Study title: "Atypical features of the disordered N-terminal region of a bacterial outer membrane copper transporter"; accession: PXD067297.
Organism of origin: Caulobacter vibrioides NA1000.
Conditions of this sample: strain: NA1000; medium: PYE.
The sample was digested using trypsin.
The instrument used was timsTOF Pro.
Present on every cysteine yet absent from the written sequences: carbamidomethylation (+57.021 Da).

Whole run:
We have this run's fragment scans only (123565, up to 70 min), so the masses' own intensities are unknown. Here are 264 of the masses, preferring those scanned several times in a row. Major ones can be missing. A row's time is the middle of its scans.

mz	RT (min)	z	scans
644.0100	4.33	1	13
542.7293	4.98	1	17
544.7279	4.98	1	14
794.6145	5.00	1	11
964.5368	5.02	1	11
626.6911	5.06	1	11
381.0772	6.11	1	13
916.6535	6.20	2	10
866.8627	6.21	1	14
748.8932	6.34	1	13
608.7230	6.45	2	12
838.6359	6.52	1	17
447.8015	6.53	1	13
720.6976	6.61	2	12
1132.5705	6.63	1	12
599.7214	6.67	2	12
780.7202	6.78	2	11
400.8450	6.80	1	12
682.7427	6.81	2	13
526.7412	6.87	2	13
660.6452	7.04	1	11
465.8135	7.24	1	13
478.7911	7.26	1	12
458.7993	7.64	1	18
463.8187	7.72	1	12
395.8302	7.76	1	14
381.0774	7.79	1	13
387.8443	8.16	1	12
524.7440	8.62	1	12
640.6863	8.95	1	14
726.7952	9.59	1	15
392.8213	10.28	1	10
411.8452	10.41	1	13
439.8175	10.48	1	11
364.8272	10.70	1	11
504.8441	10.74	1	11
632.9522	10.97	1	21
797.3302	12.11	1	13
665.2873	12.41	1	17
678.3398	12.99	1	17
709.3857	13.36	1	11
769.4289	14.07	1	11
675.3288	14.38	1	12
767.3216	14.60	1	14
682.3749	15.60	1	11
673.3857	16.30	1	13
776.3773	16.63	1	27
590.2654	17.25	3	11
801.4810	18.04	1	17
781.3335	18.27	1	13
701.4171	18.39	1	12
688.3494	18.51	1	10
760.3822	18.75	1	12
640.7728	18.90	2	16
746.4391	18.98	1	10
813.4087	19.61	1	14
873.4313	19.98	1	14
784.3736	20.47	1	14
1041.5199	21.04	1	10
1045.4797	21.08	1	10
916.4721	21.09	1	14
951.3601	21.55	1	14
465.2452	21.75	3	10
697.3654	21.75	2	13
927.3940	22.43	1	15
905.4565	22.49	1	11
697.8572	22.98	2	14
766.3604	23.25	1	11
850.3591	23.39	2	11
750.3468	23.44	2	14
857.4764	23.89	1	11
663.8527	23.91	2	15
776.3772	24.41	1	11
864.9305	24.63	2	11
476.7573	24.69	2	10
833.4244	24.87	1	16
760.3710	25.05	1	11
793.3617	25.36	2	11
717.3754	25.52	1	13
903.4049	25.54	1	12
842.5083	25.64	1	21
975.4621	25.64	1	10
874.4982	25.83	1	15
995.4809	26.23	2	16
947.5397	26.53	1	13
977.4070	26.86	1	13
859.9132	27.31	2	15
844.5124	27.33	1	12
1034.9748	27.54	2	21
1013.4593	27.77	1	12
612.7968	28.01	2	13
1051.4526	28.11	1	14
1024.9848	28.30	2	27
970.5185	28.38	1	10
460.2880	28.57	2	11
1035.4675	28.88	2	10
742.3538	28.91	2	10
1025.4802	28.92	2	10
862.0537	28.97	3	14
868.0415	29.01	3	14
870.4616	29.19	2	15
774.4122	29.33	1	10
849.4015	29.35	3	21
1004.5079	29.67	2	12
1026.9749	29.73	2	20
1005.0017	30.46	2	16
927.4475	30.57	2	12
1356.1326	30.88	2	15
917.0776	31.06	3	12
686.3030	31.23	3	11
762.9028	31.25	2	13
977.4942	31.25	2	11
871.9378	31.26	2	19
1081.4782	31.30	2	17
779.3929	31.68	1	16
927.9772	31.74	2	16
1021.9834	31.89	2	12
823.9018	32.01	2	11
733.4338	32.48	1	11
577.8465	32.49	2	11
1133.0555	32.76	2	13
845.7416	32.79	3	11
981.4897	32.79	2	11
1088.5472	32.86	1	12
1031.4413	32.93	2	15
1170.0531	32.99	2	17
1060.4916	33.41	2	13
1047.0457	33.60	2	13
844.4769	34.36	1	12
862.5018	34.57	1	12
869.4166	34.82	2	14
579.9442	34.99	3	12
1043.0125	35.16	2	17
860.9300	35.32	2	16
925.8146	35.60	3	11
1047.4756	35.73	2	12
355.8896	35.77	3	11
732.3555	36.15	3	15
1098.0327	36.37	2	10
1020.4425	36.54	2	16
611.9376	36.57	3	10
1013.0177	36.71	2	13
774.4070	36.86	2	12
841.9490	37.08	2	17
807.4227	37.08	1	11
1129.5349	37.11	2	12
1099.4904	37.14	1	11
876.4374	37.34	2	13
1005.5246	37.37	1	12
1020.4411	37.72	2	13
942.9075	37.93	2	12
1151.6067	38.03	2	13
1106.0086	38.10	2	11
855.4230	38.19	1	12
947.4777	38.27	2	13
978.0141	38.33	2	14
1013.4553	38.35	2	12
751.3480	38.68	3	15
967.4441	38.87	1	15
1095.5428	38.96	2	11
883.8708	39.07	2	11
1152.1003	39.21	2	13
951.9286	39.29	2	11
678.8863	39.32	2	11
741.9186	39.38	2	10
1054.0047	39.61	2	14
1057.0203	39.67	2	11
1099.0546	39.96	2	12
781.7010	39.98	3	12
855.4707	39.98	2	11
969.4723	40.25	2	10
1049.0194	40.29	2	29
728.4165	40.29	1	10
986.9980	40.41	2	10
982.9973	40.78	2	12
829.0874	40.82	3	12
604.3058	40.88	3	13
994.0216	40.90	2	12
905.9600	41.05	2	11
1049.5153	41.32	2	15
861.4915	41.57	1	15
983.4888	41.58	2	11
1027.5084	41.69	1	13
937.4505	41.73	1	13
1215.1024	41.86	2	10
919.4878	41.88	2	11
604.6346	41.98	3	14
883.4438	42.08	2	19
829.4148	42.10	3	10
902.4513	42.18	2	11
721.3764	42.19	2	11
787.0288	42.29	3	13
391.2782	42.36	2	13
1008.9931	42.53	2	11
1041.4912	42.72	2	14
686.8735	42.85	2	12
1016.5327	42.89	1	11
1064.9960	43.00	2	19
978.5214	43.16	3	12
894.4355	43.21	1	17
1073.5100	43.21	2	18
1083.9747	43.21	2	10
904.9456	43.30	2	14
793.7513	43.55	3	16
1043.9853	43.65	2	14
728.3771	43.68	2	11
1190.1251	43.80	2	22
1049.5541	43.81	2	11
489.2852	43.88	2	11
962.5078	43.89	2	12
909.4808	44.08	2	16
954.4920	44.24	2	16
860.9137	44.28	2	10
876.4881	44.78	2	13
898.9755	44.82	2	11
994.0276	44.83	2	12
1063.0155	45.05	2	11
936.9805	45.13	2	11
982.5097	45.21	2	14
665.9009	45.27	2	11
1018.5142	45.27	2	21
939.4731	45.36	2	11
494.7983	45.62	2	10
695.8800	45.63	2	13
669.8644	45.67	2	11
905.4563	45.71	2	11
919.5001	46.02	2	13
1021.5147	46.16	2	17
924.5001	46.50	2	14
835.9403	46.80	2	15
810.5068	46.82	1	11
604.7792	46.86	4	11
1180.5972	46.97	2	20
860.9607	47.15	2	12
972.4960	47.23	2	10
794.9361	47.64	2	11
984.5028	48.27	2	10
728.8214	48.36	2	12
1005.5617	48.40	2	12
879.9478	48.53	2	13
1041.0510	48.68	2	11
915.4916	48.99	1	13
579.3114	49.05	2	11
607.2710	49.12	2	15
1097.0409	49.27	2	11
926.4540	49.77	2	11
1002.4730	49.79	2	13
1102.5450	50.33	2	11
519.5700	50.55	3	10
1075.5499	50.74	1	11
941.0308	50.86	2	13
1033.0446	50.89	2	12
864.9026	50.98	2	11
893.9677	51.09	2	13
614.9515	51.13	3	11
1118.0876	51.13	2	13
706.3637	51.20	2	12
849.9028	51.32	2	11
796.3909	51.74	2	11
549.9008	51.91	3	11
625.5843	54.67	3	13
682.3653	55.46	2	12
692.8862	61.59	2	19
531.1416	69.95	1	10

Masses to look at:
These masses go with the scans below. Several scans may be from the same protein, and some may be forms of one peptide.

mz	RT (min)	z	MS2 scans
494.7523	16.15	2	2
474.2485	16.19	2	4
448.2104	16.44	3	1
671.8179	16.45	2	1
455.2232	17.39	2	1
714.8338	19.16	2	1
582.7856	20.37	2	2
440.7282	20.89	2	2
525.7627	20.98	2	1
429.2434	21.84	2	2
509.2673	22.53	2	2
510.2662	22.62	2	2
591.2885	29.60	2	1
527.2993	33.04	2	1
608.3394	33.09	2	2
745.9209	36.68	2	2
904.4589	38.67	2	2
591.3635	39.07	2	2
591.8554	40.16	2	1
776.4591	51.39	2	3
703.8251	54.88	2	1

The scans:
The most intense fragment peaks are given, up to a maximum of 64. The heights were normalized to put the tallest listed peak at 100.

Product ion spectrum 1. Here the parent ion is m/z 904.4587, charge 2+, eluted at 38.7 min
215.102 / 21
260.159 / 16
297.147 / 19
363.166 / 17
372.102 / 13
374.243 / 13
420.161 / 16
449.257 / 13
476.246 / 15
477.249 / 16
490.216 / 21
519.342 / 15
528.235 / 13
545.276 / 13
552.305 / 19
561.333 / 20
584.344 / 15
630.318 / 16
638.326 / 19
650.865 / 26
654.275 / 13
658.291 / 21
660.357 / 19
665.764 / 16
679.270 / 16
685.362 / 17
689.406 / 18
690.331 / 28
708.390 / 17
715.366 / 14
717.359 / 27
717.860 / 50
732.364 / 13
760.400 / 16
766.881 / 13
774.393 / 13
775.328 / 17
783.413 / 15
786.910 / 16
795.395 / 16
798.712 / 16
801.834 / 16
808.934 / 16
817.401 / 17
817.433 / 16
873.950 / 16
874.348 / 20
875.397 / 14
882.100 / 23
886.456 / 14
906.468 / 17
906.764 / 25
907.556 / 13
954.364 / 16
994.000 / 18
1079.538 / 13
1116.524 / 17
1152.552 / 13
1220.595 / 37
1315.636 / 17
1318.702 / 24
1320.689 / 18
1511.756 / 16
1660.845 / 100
Marked peaks: no assignments
Candidate: no confident match

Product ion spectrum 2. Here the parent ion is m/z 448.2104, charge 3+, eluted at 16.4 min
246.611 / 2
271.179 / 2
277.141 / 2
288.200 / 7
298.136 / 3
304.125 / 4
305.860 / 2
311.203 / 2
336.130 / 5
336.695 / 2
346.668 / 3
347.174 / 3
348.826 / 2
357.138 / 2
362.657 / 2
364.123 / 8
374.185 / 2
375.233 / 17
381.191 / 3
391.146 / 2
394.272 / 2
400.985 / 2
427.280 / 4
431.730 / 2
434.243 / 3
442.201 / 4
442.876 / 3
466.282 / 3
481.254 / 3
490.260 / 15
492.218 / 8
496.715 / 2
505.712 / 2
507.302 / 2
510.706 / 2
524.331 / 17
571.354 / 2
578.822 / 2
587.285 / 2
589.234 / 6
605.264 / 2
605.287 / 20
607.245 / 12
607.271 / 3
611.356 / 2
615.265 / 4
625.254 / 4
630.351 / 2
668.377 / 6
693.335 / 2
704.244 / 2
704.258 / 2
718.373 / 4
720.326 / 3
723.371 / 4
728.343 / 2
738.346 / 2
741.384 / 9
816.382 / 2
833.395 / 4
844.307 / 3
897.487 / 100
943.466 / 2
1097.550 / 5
Marked peaks:
y2 +IR	288.200
y3 +S	375.233
y4 +D	490.260
y5 +D	605.287
y6 +L	718.373
y7 +D	833.395
y8²⁺ +K	481.254
b5	625.254
b6 +L	738.346
y2-NH3	271.179
b3-H2O	364.123
b4-H2O	492.218
b4-H2O²⁺	246.611
b5-H2O	607.245
b5-H2O²⁺	304.125
b6-H2O	720.326
precursor-H2O³⁺	442.201
Candidate: EDHKDLDDSIR, probability 0.99
From: Conserved coiled-coil domain protein (CCNA_03397, A0A0H3CBH5)

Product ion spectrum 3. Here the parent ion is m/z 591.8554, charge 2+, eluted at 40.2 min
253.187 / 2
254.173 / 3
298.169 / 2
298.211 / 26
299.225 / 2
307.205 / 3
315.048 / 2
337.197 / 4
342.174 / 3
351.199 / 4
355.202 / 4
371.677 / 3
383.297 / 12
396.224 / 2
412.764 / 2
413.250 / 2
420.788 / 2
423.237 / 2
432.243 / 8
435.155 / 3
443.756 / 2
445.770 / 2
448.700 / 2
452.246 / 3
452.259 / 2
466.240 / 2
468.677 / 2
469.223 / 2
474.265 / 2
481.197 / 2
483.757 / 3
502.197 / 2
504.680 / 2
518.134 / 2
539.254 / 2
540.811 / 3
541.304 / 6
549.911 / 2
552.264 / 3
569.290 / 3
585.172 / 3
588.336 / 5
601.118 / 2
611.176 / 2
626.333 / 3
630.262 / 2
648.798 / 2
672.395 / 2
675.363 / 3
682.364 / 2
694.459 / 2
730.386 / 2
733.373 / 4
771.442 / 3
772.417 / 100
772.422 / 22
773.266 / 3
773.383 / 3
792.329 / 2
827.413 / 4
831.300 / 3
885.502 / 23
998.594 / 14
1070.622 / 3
Marked peaks:
y4	432.243
y6 +GV	588.336
y7 +S	675.363
y8 +P	772.422
y9 +L	885.502
y10 +L	998.594
b3 +LAL	298.211
internal-PSGVVQ[Deamidated]	569.290
Candidate: LALLPSGVVQ[Deamidated]GK, probability 0.95
From: Adenylosuccinate synthetase (purA, B8H3C9)

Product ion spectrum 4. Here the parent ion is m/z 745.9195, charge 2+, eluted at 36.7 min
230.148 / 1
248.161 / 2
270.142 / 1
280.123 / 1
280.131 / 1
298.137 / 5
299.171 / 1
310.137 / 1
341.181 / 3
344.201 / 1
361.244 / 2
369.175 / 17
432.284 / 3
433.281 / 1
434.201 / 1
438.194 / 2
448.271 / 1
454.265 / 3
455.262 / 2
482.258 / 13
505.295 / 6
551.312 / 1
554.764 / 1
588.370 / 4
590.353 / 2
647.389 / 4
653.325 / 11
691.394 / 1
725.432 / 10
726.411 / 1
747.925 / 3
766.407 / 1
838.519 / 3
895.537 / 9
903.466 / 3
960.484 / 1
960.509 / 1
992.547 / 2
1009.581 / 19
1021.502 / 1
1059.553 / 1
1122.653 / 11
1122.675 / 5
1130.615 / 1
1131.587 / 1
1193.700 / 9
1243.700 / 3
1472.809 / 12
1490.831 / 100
Marked peaks:
y2 +TK	248.161
y3 +L	361.244
y4 +A	432.284
y6 +GV	588.370
y7 +H	725.432
y8 +I	838.519
y9 +G	895.537
y9²⁺	448.271
y10 +N	1009.581
y10²⁺	505.295
y11 +I	1122.653
y12 +A	1193.700
b3 +[Gln->pyro-Glu]-QSV	298.137
b4 +A	369.175
b5 +I	482.258
b7 +NG	653.325
b8 +I	766.407
b9 +H	903.466
b10 +G	960.484
b11 +V	1059.553
b12 +A	1130.615
b13 +L	1243.700
y2-H2O	230.148
y10-NH3	992.547
b3-H2O	280.131
a3	270.142
a4	341.181
a5	454.265
precursor	1490.831
internal-AIN	299.171
Candidate: [Gln->pyro-Glu]-QSVAINGIHGVALTK, probability 0.99
From: Adenylosuccinate synthetase (purA, B8H3C9)

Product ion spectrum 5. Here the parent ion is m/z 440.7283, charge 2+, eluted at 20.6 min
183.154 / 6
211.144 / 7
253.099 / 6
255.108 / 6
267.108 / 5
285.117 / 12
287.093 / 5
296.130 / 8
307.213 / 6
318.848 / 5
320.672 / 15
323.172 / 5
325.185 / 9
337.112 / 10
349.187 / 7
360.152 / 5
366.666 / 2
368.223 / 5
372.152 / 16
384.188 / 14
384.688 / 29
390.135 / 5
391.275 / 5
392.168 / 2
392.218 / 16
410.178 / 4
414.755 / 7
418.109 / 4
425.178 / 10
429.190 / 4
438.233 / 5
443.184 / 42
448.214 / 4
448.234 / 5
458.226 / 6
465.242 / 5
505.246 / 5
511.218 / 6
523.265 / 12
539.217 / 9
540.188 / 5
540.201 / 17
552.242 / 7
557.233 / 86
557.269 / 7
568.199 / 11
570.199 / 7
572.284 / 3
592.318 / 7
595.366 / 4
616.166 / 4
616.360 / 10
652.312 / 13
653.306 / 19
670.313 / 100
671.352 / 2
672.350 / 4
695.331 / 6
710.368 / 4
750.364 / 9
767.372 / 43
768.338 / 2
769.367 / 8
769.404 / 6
Marked peaks:
y2 +HE	285.117
y3 +S	372.152
y4 +A	443.184
y5 +N	557.233
y6 +L	670.313
y7 +P	767.372
y7²⁺	384.188
b2 +LP	211.144
y2-H2O	267.108
y4-H2O	425.178
y5-H2O	539.217
y5-NH3	540.201
y6-H2O	652.312
internal-PLN	325.185
internal-NASH	410.178
Candidate: LPLNASHE, probability 0.99
From: Probable cytosol aminopeptidase (pepA, A0A0H3C759)

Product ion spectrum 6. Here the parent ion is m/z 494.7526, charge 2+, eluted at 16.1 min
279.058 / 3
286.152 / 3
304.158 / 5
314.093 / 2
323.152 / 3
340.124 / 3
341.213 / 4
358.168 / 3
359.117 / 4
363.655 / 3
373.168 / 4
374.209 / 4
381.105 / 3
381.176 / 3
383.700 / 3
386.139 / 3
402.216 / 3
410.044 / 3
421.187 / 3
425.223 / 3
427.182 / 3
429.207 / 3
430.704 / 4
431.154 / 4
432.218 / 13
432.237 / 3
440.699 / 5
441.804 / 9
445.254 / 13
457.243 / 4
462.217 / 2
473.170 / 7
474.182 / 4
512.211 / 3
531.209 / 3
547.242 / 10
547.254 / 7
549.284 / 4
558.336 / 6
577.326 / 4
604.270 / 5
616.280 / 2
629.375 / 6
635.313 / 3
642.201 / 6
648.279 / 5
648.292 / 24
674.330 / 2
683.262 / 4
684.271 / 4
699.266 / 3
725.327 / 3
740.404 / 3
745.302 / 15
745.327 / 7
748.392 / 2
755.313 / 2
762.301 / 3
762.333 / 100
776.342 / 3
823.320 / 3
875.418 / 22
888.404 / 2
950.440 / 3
Marked peaks:
y4	432.218
y5 +D	547.242
y6 +T	648.292
y7 +N	762.333
y8 +I	875.418
b3 +IIN	341.213
y7-NH3	745.302
y8-H2O²⁺	429.207
Candidate: IINTDAEGR, probability 0.99
From: Probable cytosol aminopeptidase (pepA, A0A0H3C759)

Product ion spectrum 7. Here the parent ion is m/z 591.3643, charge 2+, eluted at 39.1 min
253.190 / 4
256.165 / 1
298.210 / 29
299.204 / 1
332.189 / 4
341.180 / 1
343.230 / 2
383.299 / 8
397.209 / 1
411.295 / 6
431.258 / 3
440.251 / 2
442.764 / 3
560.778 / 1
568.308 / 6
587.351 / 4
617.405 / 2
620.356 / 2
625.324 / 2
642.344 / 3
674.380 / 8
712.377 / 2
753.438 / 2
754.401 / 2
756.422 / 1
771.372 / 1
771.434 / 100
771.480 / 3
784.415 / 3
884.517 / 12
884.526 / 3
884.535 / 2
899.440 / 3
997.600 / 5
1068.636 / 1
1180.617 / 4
Against scan 3, the neutral mass is about 0.98 Da lighter. Shared peaks include scan 3's b3. Moved by the same mass: that scan's y4 to 431.258, y6 to 587.351, y7 to 674.380, y8 to 771.434, y9 to 884.517.
Marked peaks:
y3 +QGK	332.189
y4 +V	431.258
y6 +GV	587.351
y7 +S	674.380
y8 +P	771.434
y9 +L	884.517
y9²⁺	442.764
y10 +L	997.600
y11 +A	1068.636
b3 +LAL	298.210
b4 +L	411.295
y8-NH3	754.401
a4	383.299
internal-GVV	256.165
internal-PSGV	341.180
internal-PSGVV	440.251
internal-PSGVVQ	568.308
Candidate: LALLPSGVVQGK, probability 0.99
From: Adenylosuccinate synthetase (purA, B8H3C9)

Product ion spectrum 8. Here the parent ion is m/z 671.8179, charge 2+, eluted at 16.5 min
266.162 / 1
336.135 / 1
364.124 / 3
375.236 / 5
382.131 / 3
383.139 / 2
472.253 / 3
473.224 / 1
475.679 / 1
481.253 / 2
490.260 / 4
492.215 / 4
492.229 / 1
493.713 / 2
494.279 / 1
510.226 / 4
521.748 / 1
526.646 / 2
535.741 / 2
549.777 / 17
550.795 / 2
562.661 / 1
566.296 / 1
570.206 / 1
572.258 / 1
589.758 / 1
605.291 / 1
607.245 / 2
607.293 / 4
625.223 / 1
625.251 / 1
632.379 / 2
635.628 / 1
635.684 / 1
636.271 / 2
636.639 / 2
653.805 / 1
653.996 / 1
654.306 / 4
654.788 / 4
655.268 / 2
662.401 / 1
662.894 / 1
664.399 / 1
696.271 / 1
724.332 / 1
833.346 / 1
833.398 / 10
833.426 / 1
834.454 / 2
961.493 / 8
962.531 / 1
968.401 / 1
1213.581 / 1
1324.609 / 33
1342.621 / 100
Same neutral mass as scan 2, in a different charge state and at about the same time. The peaks in common include scan 2's b5, y3, y4, y5, y7 and y8²⁺.
Marked peaks:
y3 +SIR	375.236
y4 +D	490.260
y5 +D	605.291
y7 +DL	833.398
y8 +K	961.493
y8²⁺	481.253
y9²⁺ +H	549.777
y10 +D	1213.581
y10²⁺	607.293
b3 +EDH	382.131
b4 +K	510.226
b5 +D	625.251
b8 +LDD	968.401
y4-H2O	472.253
b3-H2O	364.124
b4-H2O	492.215
b5-H2O	607.245
precursor	1342.621
Candidate: EDHKDLDDSIR, probability 0.99
From: Conserved coiled-coil domain protein (CCNA_03397, A0A0H3CBH5)

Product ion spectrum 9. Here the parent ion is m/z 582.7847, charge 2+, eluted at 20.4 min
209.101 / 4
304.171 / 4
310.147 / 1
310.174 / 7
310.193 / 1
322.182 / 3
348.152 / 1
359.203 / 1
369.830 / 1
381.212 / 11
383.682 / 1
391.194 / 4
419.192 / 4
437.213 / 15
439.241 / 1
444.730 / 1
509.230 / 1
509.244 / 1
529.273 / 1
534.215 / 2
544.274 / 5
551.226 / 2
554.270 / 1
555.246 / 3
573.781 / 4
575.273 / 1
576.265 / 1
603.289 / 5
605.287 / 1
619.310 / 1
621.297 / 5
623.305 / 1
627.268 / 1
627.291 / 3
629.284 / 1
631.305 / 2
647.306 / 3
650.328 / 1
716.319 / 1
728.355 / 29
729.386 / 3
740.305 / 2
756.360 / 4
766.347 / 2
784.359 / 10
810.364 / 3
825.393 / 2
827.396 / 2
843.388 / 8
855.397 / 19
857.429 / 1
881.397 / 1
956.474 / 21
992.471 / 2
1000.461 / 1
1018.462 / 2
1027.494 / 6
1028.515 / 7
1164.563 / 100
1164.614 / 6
Marked peaks:
y2 +YK	310.174
y3 +A	381.212
y4 +Y	544.274
y5 +S	631.305
y6 +P	728.355
y7 +D	843.388
y8 +L	956.474
y9 +A	1027.494
b2 +HA	209.101
b3 +L	322.182
b4 +D	437.213
b6 +PS	621.297
b7 +Y	784.359
b8 +A	855.397
b9 +Y	1018.462
b3-H2O	304.171
b6-H2O	603.289
b7-H2O	766.347
b7-H2O²⁺	383.682
b8-H2O²⁺	419.192
a7	756.360
a8	827.396
precursor-H2O²⁺	573.781
precursor	1164.563
internal-PSY	348.152
Candidate: HALDPSYAYK, probability 0.99
From: Protein RecA (recA, B8H3I7)

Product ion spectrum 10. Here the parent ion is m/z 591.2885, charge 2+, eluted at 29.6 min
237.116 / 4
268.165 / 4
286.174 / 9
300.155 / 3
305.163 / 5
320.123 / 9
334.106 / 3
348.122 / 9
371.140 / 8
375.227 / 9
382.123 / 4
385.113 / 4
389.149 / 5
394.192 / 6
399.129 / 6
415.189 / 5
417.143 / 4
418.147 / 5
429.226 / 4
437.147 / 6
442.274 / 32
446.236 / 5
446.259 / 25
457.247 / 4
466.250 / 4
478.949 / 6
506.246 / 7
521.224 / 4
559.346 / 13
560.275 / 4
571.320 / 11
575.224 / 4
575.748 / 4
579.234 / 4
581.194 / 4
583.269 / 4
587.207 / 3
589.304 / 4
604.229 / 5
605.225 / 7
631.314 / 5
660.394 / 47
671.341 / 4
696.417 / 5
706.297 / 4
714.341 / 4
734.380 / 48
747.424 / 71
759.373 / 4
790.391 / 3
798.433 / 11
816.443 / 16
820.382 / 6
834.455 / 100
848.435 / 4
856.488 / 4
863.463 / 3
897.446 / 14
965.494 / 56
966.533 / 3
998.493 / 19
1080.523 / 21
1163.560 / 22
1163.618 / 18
Marked peaks:
y3 +DLK	375.227
y4 +A	446.259
y5 +I	559.346
y6 +T	660.394
y7 +S	747.424
y8 +S	834.455
y9 +M	965.494
y10 +D	1080.523
b3 +TDM	348.122
y8-H2O	816.443
b4-H2O	417.143
b6-H2O	605.225
a3	320.123
internal-TIA-H2O	268.165
internal-TIA	286.174
internal-IAD	300.155
internal-DMS	334.106
Candidate: TDMSSTIADLK, probability 0.99
From: Probable cytosol aminopeptidase (pepA, A0A0H3C759)

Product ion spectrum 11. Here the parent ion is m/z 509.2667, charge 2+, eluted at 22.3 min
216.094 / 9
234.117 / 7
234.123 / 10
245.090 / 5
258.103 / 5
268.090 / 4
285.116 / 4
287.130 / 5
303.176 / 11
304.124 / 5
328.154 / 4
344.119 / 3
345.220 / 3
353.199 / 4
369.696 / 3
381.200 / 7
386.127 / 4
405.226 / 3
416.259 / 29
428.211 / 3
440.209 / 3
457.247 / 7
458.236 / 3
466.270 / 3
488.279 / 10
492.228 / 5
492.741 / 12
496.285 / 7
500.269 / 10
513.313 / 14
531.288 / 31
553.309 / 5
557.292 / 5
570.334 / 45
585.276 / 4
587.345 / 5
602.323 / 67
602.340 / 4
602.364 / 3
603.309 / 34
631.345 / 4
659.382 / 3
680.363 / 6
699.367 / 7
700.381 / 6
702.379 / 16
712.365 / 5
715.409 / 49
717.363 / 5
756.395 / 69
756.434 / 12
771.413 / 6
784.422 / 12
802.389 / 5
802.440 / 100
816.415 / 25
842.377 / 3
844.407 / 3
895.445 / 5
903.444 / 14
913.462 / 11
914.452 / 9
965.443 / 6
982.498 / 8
Marked peaks:
y3 +VAR	345.220
y4 +A	416.259
y5 +D	531.288
y6 +A	602.323
y7 +L	715.409
y8 +S	802.440
b2 +SQ	216.094
y8-H2O	784.422
y9-NH3	913.462
y9-NH3²⁺	457.247
b3-H2O	285.116
precursor-H2O²⁺	500.269
Candidate: SQSLADAVAR, probability 0.99
From: N5-carboxyaminoimidazole ribonucleotide synthase (purK, A0A0H3CBG8)

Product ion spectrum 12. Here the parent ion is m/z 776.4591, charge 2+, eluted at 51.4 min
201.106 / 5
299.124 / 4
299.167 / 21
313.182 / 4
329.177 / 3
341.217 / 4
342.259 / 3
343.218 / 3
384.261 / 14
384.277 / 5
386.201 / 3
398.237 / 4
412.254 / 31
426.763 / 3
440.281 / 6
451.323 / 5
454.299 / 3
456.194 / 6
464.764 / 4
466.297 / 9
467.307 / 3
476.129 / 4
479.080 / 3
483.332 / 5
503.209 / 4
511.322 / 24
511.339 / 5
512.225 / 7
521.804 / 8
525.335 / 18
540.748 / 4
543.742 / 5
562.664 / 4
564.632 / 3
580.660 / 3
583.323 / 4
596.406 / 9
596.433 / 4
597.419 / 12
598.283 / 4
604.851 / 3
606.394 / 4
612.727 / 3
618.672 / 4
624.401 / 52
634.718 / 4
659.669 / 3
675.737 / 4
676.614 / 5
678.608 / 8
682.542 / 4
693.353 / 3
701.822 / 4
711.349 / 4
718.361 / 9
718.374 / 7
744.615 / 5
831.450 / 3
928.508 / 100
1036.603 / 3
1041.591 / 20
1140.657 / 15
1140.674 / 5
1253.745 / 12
Marked peaks:
y8	718.374
y9 +L	831.450
y10 +P	928.508
y10²⁺	464.764
y11 +L	1041.591
y12 +V	1140.657
y13 +L	1253.745
b4	299.167
b5 +L	412.254
b6 +V	511.322
b7 +L	624.401
b7-H2O	606.394
a5	384.261
a7	596.406
internal-AGVL	341.217
Candidate: AAGVLVLPLSGAGDLAK, probability 0.90
From: Probable cytosol aminopeptidase (pepA, A0A0H3C759)

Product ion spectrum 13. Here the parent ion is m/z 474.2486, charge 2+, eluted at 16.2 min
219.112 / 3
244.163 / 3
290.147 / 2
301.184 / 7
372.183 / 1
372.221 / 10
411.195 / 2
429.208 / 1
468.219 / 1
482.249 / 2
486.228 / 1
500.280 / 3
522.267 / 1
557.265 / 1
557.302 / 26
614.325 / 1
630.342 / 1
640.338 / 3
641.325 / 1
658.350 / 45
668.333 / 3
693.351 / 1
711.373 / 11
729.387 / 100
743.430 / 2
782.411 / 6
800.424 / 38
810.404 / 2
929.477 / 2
Marked peaks:
y2 +PK	244.163
y3 +G	301.184
y4 +A	372.221
y5 +Q	500.280
y6 +G	557.302
y7 +T	658.350
y8 +A	729.387
y9 +A	800.424
b2 +FA	219.112
b3 +A	290.147
y7-H2O	640.338
y7-NH3	641.325
y8-H2O	711.373
y9-H2O	782.411
Candidate: FAATGQAGPK, probability 0.99
From: ExbD-family protein (CCNA_00324, A0A0H3C4A4)

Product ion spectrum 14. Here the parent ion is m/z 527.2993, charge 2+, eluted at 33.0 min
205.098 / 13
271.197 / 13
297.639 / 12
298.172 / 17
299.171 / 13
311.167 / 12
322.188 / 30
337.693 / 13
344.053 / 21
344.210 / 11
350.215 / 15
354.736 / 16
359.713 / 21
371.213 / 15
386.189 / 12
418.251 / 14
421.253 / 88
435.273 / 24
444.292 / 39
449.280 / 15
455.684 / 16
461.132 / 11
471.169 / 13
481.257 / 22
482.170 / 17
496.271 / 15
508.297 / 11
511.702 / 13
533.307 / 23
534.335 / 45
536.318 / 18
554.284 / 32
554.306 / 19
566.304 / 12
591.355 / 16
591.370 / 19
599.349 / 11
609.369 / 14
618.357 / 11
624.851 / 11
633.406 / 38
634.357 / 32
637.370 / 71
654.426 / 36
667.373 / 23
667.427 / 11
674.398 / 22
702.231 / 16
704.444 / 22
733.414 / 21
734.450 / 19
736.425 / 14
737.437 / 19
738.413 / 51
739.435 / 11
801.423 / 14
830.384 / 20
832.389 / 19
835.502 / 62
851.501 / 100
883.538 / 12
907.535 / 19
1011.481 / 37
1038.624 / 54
Marked peaks:
y5	554.284
y6 +L	667.373
y7 +A	738.413
y8 +L	851.501
b6	637.370
b7 +V	736.425
b8 +V	835.502
b8²⁺	418.251
b3-H2O	298.172
b7-H2O²⁺	359.713
a6	609.369
internal-ALH	322.188
internal-LHV	350.215
internal-ALHV	421.253
internal-LALH	435.273
Candidate: TTLALHVVAE, probability 0.99
From: Protein RecA (recA, B8H3I7)

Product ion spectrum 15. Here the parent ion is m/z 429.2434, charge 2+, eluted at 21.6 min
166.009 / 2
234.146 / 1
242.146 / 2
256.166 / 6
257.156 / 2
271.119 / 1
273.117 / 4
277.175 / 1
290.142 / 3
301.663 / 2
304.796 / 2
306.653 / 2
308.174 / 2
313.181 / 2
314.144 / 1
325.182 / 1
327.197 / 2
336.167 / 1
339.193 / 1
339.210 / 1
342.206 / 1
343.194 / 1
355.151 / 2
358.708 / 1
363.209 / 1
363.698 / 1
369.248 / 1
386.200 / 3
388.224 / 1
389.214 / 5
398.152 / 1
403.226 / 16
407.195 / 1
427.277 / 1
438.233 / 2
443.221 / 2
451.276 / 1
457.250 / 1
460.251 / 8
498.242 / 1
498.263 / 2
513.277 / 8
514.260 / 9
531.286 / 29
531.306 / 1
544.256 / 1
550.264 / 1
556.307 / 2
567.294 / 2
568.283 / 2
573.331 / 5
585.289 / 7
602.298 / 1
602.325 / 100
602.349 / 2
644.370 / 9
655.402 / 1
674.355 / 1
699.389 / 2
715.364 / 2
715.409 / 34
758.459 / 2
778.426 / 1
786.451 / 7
Marked peaks:
y2 +DR	290.142
y3 +I	403.226
y4 +Q	531.286
y5 +A	602.325
y5²⁺	301.663
y6 +L	715.409
y7 +A	786.451
b3 +AAL	256.166
b4 +A	327.197
y2-NH3	273.117
y3-NH3	386.200
y4-H2O	513.277
y4-NH3	514.260
y5-NH3	585.289
b5-NH3	438.233
Candidate: AALAQIDR, probability 0.99
From: Protein RecA (recA, B8H3I7)

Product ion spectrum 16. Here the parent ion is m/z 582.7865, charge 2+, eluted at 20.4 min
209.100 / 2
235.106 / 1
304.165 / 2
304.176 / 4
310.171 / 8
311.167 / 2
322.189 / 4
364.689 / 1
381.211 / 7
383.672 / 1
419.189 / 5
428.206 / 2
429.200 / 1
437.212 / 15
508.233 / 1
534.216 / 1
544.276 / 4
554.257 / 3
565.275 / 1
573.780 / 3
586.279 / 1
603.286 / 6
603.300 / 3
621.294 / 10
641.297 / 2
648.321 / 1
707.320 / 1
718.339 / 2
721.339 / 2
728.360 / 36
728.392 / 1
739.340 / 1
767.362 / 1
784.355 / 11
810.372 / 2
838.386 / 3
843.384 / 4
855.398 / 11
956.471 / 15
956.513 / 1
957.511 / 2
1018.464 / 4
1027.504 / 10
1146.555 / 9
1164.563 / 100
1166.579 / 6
The same precursor as scan 9 and at about the same time. Shared peaks include scan 9's b9, y2, y3, y4, y6, y7, y8 and y9.
Marked peaks:
y2 +YK	310.171
y3 +A	381.211
y4 +Y	544.276
y6 +PS	728.360
y6²⁺	364.689
y7 +D	843.384
y8 +L	956.471
y9 +A	1027.504
b2 +HA	209.100
b3 +L	322.189
b4 +D	437.212
b6 +PS	621.294
b7 +Y	784.355
b8 +A	855.398
b8²⁺	428.206
b9 +Y	1018.464
b3-H2O	304.176
b6-H2O	603.286
b7-H2O²⁺	383.672
precursor-H2O²⁺	573.780
precursor	1164.563
internal-YA	235.106
internal-PSYA	419.189
Candidate: HALDPSYAYK, probability 0.99
From: Protein RecA (recA, B8H3I7)

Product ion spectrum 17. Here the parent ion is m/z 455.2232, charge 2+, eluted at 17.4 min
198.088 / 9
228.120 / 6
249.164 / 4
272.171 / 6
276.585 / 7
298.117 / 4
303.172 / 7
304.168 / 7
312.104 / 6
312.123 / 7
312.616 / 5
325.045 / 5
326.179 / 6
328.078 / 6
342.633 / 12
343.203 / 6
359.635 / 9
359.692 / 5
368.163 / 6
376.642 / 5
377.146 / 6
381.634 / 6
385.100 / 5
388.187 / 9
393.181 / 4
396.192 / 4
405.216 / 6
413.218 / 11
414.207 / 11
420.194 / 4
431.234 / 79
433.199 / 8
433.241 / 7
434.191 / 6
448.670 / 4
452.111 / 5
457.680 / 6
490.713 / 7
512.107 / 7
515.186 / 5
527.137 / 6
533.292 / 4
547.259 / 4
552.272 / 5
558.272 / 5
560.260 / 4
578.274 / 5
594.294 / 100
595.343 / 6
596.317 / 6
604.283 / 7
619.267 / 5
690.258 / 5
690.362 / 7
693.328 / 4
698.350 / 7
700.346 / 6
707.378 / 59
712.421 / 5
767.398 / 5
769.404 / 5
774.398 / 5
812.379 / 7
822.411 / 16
Marked peaks:
y3 +AGR	303.172
y4 +Q	431.234
y5 +Y	594.294
y6 +L	707.378
y7 +D	822.411
y4-NH3	414.207
y6-NH3	690.362
Candidate: SDLYQAGR, probability 0.99
From: Probable cytosol aminopeptidase (pepA, A0A0H3C759)

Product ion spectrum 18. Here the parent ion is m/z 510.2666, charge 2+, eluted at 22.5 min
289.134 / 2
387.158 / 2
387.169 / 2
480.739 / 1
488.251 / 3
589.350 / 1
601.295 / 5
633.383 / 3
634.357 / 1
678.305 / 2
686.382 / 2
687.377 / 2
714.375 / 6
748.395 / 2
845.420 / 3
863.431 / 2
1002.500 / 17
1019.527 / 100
Marked peaks:
y5	633.383
y6 +D	748.395
y7 +D	863.431
b3 +RDD	387.158
b5 +TI	601.295
b6 +L	714.375
b7 +M	845.420
y2-NH3	289.134
a6	686.382
precursor	1019.527
Candidate: RDDTILMR, probability 0.99
From: Adenylosuccinate synthetase (purA, B8H3C9)

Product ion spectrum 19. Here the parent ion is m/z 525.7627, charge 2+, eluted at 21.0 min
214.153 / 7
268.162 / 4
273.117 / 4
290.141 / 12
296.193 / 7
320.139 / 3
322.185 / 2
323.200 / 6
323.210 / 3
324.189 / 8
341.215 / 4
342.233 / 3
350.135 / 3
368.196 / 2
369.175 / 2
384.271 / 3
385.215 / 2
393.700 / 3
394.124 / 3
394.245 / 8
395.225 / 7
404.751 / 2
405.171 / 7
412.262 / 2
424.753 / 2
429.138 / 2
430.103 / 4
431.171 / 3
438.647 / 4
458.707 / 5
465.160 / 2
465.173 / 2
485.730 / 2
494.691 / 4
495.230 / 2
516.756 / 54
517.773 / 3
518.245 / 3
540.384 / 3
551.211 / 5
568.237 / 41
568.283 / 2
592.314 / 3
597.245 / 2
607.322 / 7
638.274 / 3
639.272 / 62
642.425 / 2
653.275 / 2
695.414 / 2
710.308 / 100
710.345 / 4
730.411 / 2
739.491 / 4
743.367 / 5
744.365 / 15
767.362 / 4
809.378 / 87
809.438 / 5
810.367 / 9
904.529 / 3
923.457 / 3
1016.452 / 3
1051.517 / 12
Marked peaks:
y2 +DR	290.141
y3 +D	405.171
y4 +Y	568.237
y5 +A	639.272
y5²⁺	320.139
y6 +A	710.308
y7 +V	809.378
b3 +QIV	341.215
b4 +A	412.262
y2-NH3	273.117
y4-NH3	551.211
b3-H2O	323.210
b3-NH3	324.189
b4-H2O	394.245
b4-NH3	395.225
b7-H2O	743.367
b7-NH3	744.365
a2	214.153
precursor-H2O²⁺	516.756
internal-AYD	350.135
internal-YDD	394.124
internal-AYDD	465.160
Candidate: QIVAAYDDR, probability 0.99
From: N5-carboxyaminoimidazole ribonucleotide synthase (purK, A0A0H3CBG8)

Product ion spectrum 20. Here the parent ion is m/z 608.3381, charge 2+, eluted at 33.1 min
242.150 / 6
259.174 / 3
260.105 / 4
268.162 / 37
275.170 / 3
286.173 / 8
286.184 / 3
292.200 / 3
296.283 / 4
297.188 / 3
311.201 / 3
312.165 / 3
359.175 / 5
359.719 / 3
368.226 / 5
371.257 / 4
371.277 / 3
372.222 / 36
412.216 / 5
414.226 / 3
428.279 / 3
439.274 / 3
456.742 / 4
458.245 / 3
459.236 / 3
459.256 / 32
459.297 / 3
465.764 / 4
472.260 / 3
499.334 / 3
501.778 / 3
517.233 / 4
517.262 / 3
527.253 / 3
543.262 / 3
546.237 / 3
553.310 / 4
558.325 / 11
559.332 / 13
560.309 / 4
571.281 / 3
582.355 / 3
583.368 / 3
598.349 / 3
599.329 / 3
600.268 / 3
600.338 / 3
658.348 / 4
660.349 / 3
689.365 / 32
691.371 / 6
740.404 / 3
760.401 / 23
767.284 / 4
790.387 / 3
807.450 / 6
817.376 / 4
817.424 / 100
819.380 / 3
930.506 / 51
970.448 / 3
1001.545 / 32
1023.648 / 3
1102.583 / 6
Marked peaks:
y3 +GAK	275.170
y4 +P	372.222
y5 +S	459.256
y6 +V	558.325
y7 +M	689.365
y8 +A	760.401
y9 +G	817.424
y10 +L	930.506
y10²⁺	465.764
y11 +A	1001.545
y12 +T	1102.583
b3 +LTA	286.173
b7	658.348
b3-H2O	268.162
precursor-H2O²⁺	599.329
internal-ALG	242.150
internal-GAM	260.105
internal-GAMV	359.175
Candidate: LTALGAMVSPGAK, probability 0.99
From: N5-carboxyaminoimidazole ribonucleotide synthase (purK, A0A0H3CBG8)

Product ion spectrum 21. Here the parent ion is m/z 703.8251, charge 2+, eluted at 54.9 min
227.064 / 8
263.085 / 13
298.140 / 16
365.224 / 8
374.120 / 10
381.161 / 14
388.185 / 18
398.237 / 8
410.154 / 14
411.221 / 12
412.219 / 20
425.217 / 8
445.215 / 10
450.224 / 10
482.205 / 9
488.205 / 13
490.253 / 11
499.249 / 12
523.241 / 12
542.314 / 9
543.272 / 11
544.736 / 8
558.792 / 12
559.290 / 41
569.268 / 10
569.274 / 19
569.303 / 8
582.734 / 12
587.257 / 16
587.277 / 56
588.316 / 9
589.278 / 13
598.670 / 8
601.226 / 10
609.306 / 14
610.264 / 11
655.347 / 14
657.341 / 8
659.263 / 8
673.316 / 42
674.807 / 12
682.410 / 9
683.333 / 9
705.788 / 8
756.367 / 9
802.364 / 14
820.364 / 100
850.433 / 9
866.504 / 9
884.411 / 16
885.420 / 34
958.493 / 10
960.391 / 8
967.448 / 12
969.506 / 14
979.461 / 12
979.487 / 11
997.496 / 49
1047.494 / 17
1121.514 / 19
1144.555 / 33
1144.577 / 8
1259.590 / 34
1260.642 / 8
Marked peaks:
y2 +DE	263.085
y3 +F	410.154
y4 +L	523.241
y7 +PAE	820.364
y8 +F	967.448
y10 +GP	1121.514
b6	587.277
b9 +PAE	884.411
b10 +L	997.496
b11 +F	1144.577
b12 +D	1259.590
y7-H2O	802.364
b6-H2O	569.274
b10-H2O	979.487
a6	559.290
a10	969.506
internal-PAE	298.140
internal-PAEL	411.221
internal-PFPAEL	655.347
internal-PAELFD	673.316
Candidate: VGEGPFPAELFDE, probability 0.99
From: Adenylosuccinate synthetase (purA, B8H3C9)

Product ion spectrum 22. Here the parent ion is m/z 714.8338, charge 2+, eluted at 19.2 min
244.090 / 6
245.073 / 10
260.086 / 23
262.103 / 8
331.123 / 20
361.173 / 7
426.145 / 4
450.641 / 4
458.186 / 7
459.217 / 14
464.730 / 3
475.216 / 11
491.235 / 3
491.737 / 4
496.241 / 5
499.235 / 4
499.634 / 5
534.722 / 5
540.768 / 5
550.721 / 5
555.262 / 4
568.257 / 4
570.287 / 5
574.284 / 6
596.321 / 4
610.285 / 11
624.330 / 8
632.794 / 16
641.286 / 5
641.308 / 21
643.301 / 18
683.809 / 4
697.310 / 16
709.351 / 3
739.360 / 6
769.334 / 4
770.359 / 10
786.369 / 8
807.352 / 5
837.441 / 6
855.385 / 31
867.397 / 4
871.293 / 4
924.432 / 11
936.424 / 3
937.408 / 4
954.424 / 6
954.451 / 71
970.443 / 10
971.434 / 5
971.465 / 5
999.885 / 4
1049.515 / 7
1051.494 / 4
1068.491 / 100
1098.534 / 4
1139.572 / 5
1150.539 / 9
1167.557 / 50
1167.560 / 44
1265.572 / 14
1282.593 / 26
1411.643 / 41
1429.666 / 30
Marked peaks:
y2 +NE	262.103
y3 +V	361.173
y4 +N	475.216
y5 +V	574.284
y7 +PD	786.369
y9 +PS	970.443
y10 +K	1098.534
b3 +SGD	260.086
b4 +A	331.123
b5 +K	459.217
b7 +PS	643.301
b9 +PD	855.385
b10 +V	954.451
b11 +N	1068.491
b12 +V	1167.560
b13²⁺ +N	641.308
y2-H2O	244.090
y2-NH3	245.073
y4-NH3	458.186
y7-NH3	769.334
y10-H2O²⁺	540.768
b10-H2O	936.424
b10-NH3	937.408
b12-NH3	1150.539
b13-NH3²⁺	632.794
a12	1139.572
internal-PSPDV	496.241
internal-PSPDVN	610.285
Candidate: SGDAKPSPDVNVNE, probability 0.99
From: DUF1232 domain-containing protein (CCNA_00122, A0A0H3C3T9)

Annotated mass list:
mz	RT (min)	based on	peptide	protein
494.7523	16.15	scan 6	IINTDAEGR	pepA
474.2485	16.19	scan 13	FAATGQAGPK	ExbD-family protein (A0A0H3C4A4)
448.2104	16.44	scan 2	EDHKDLDDSIR	Conserved coiled-coil domain protein (A0A0H3CBH5)
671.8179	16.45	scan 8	EDHKDLDDSIR	Conserved coiled-coil domain protein (A0A0H3CBH5)
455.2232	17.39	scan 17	SDLYQAGR	pepA
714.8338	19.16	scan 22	SGDAKPSPDVNVNE	DUF1232 domain-containing protein (A0A0H3C3T9)
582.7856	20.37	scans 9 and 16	HALDPSYAYK	recA
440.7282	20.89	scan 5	LPLNASHE	pepA
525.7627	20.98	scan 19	QIVAAYDDR	purK
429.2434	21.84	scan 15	AALAQIDR	recA
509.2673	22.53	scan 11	SQSLADAVAR	purK
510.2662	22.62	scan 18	RDDTILMR	purA
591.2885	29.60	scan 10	TDMSSTIADLK	pepA
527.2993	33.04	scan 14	TTLALHVVAE	recA
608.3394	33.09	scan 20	LTALGAMVSPGAK	purK
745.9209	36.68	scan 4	[Gln->pyro-Glu]-QSVAINGIHGVALTK	purA
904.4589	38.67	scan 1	unknown	-
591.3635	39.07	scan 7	LALLPSGVVQGK	purA
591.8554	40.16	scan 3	LALLPSGVVQ[Deamidated]GK	purA
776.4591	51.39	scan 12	AAGVLVLPLSGAGDLAK	pepA
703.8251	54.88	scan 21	VGEGPFPAELFDE	purA

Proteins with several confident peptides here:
- Scans 3, 4, 7, 18 and 21: 4 peptides of Adenylosuccinate synthetase (purA, B8H3C9). These scans cover residues 52-63, 271-283, 315-329 and 416-423 of its 428 residues.
- Scans 5, 6, 10, 12 and 17: 5 peptides of Probable cytosol aminopeptidase (pepA, A0A0H3C759). These scans cover residues 55-71, 168-175, 372-380 and 445-463 of its 537 residues.
- Scans 9, 14, 15 and 16: 3 peptides of Protein RecA (recA, B8H3I7). These scans cover residues 23-30, 84-93 and 108-117 of its 356 residues.
- Scans 11, 19 and 20: 3 peptides of N5-carboxyaminoimidazole ribonucleotide synthase (purK, A0A0H3CBG8). These scans cover residues 53-61, 89-101 and 132-141 of its 361 residues.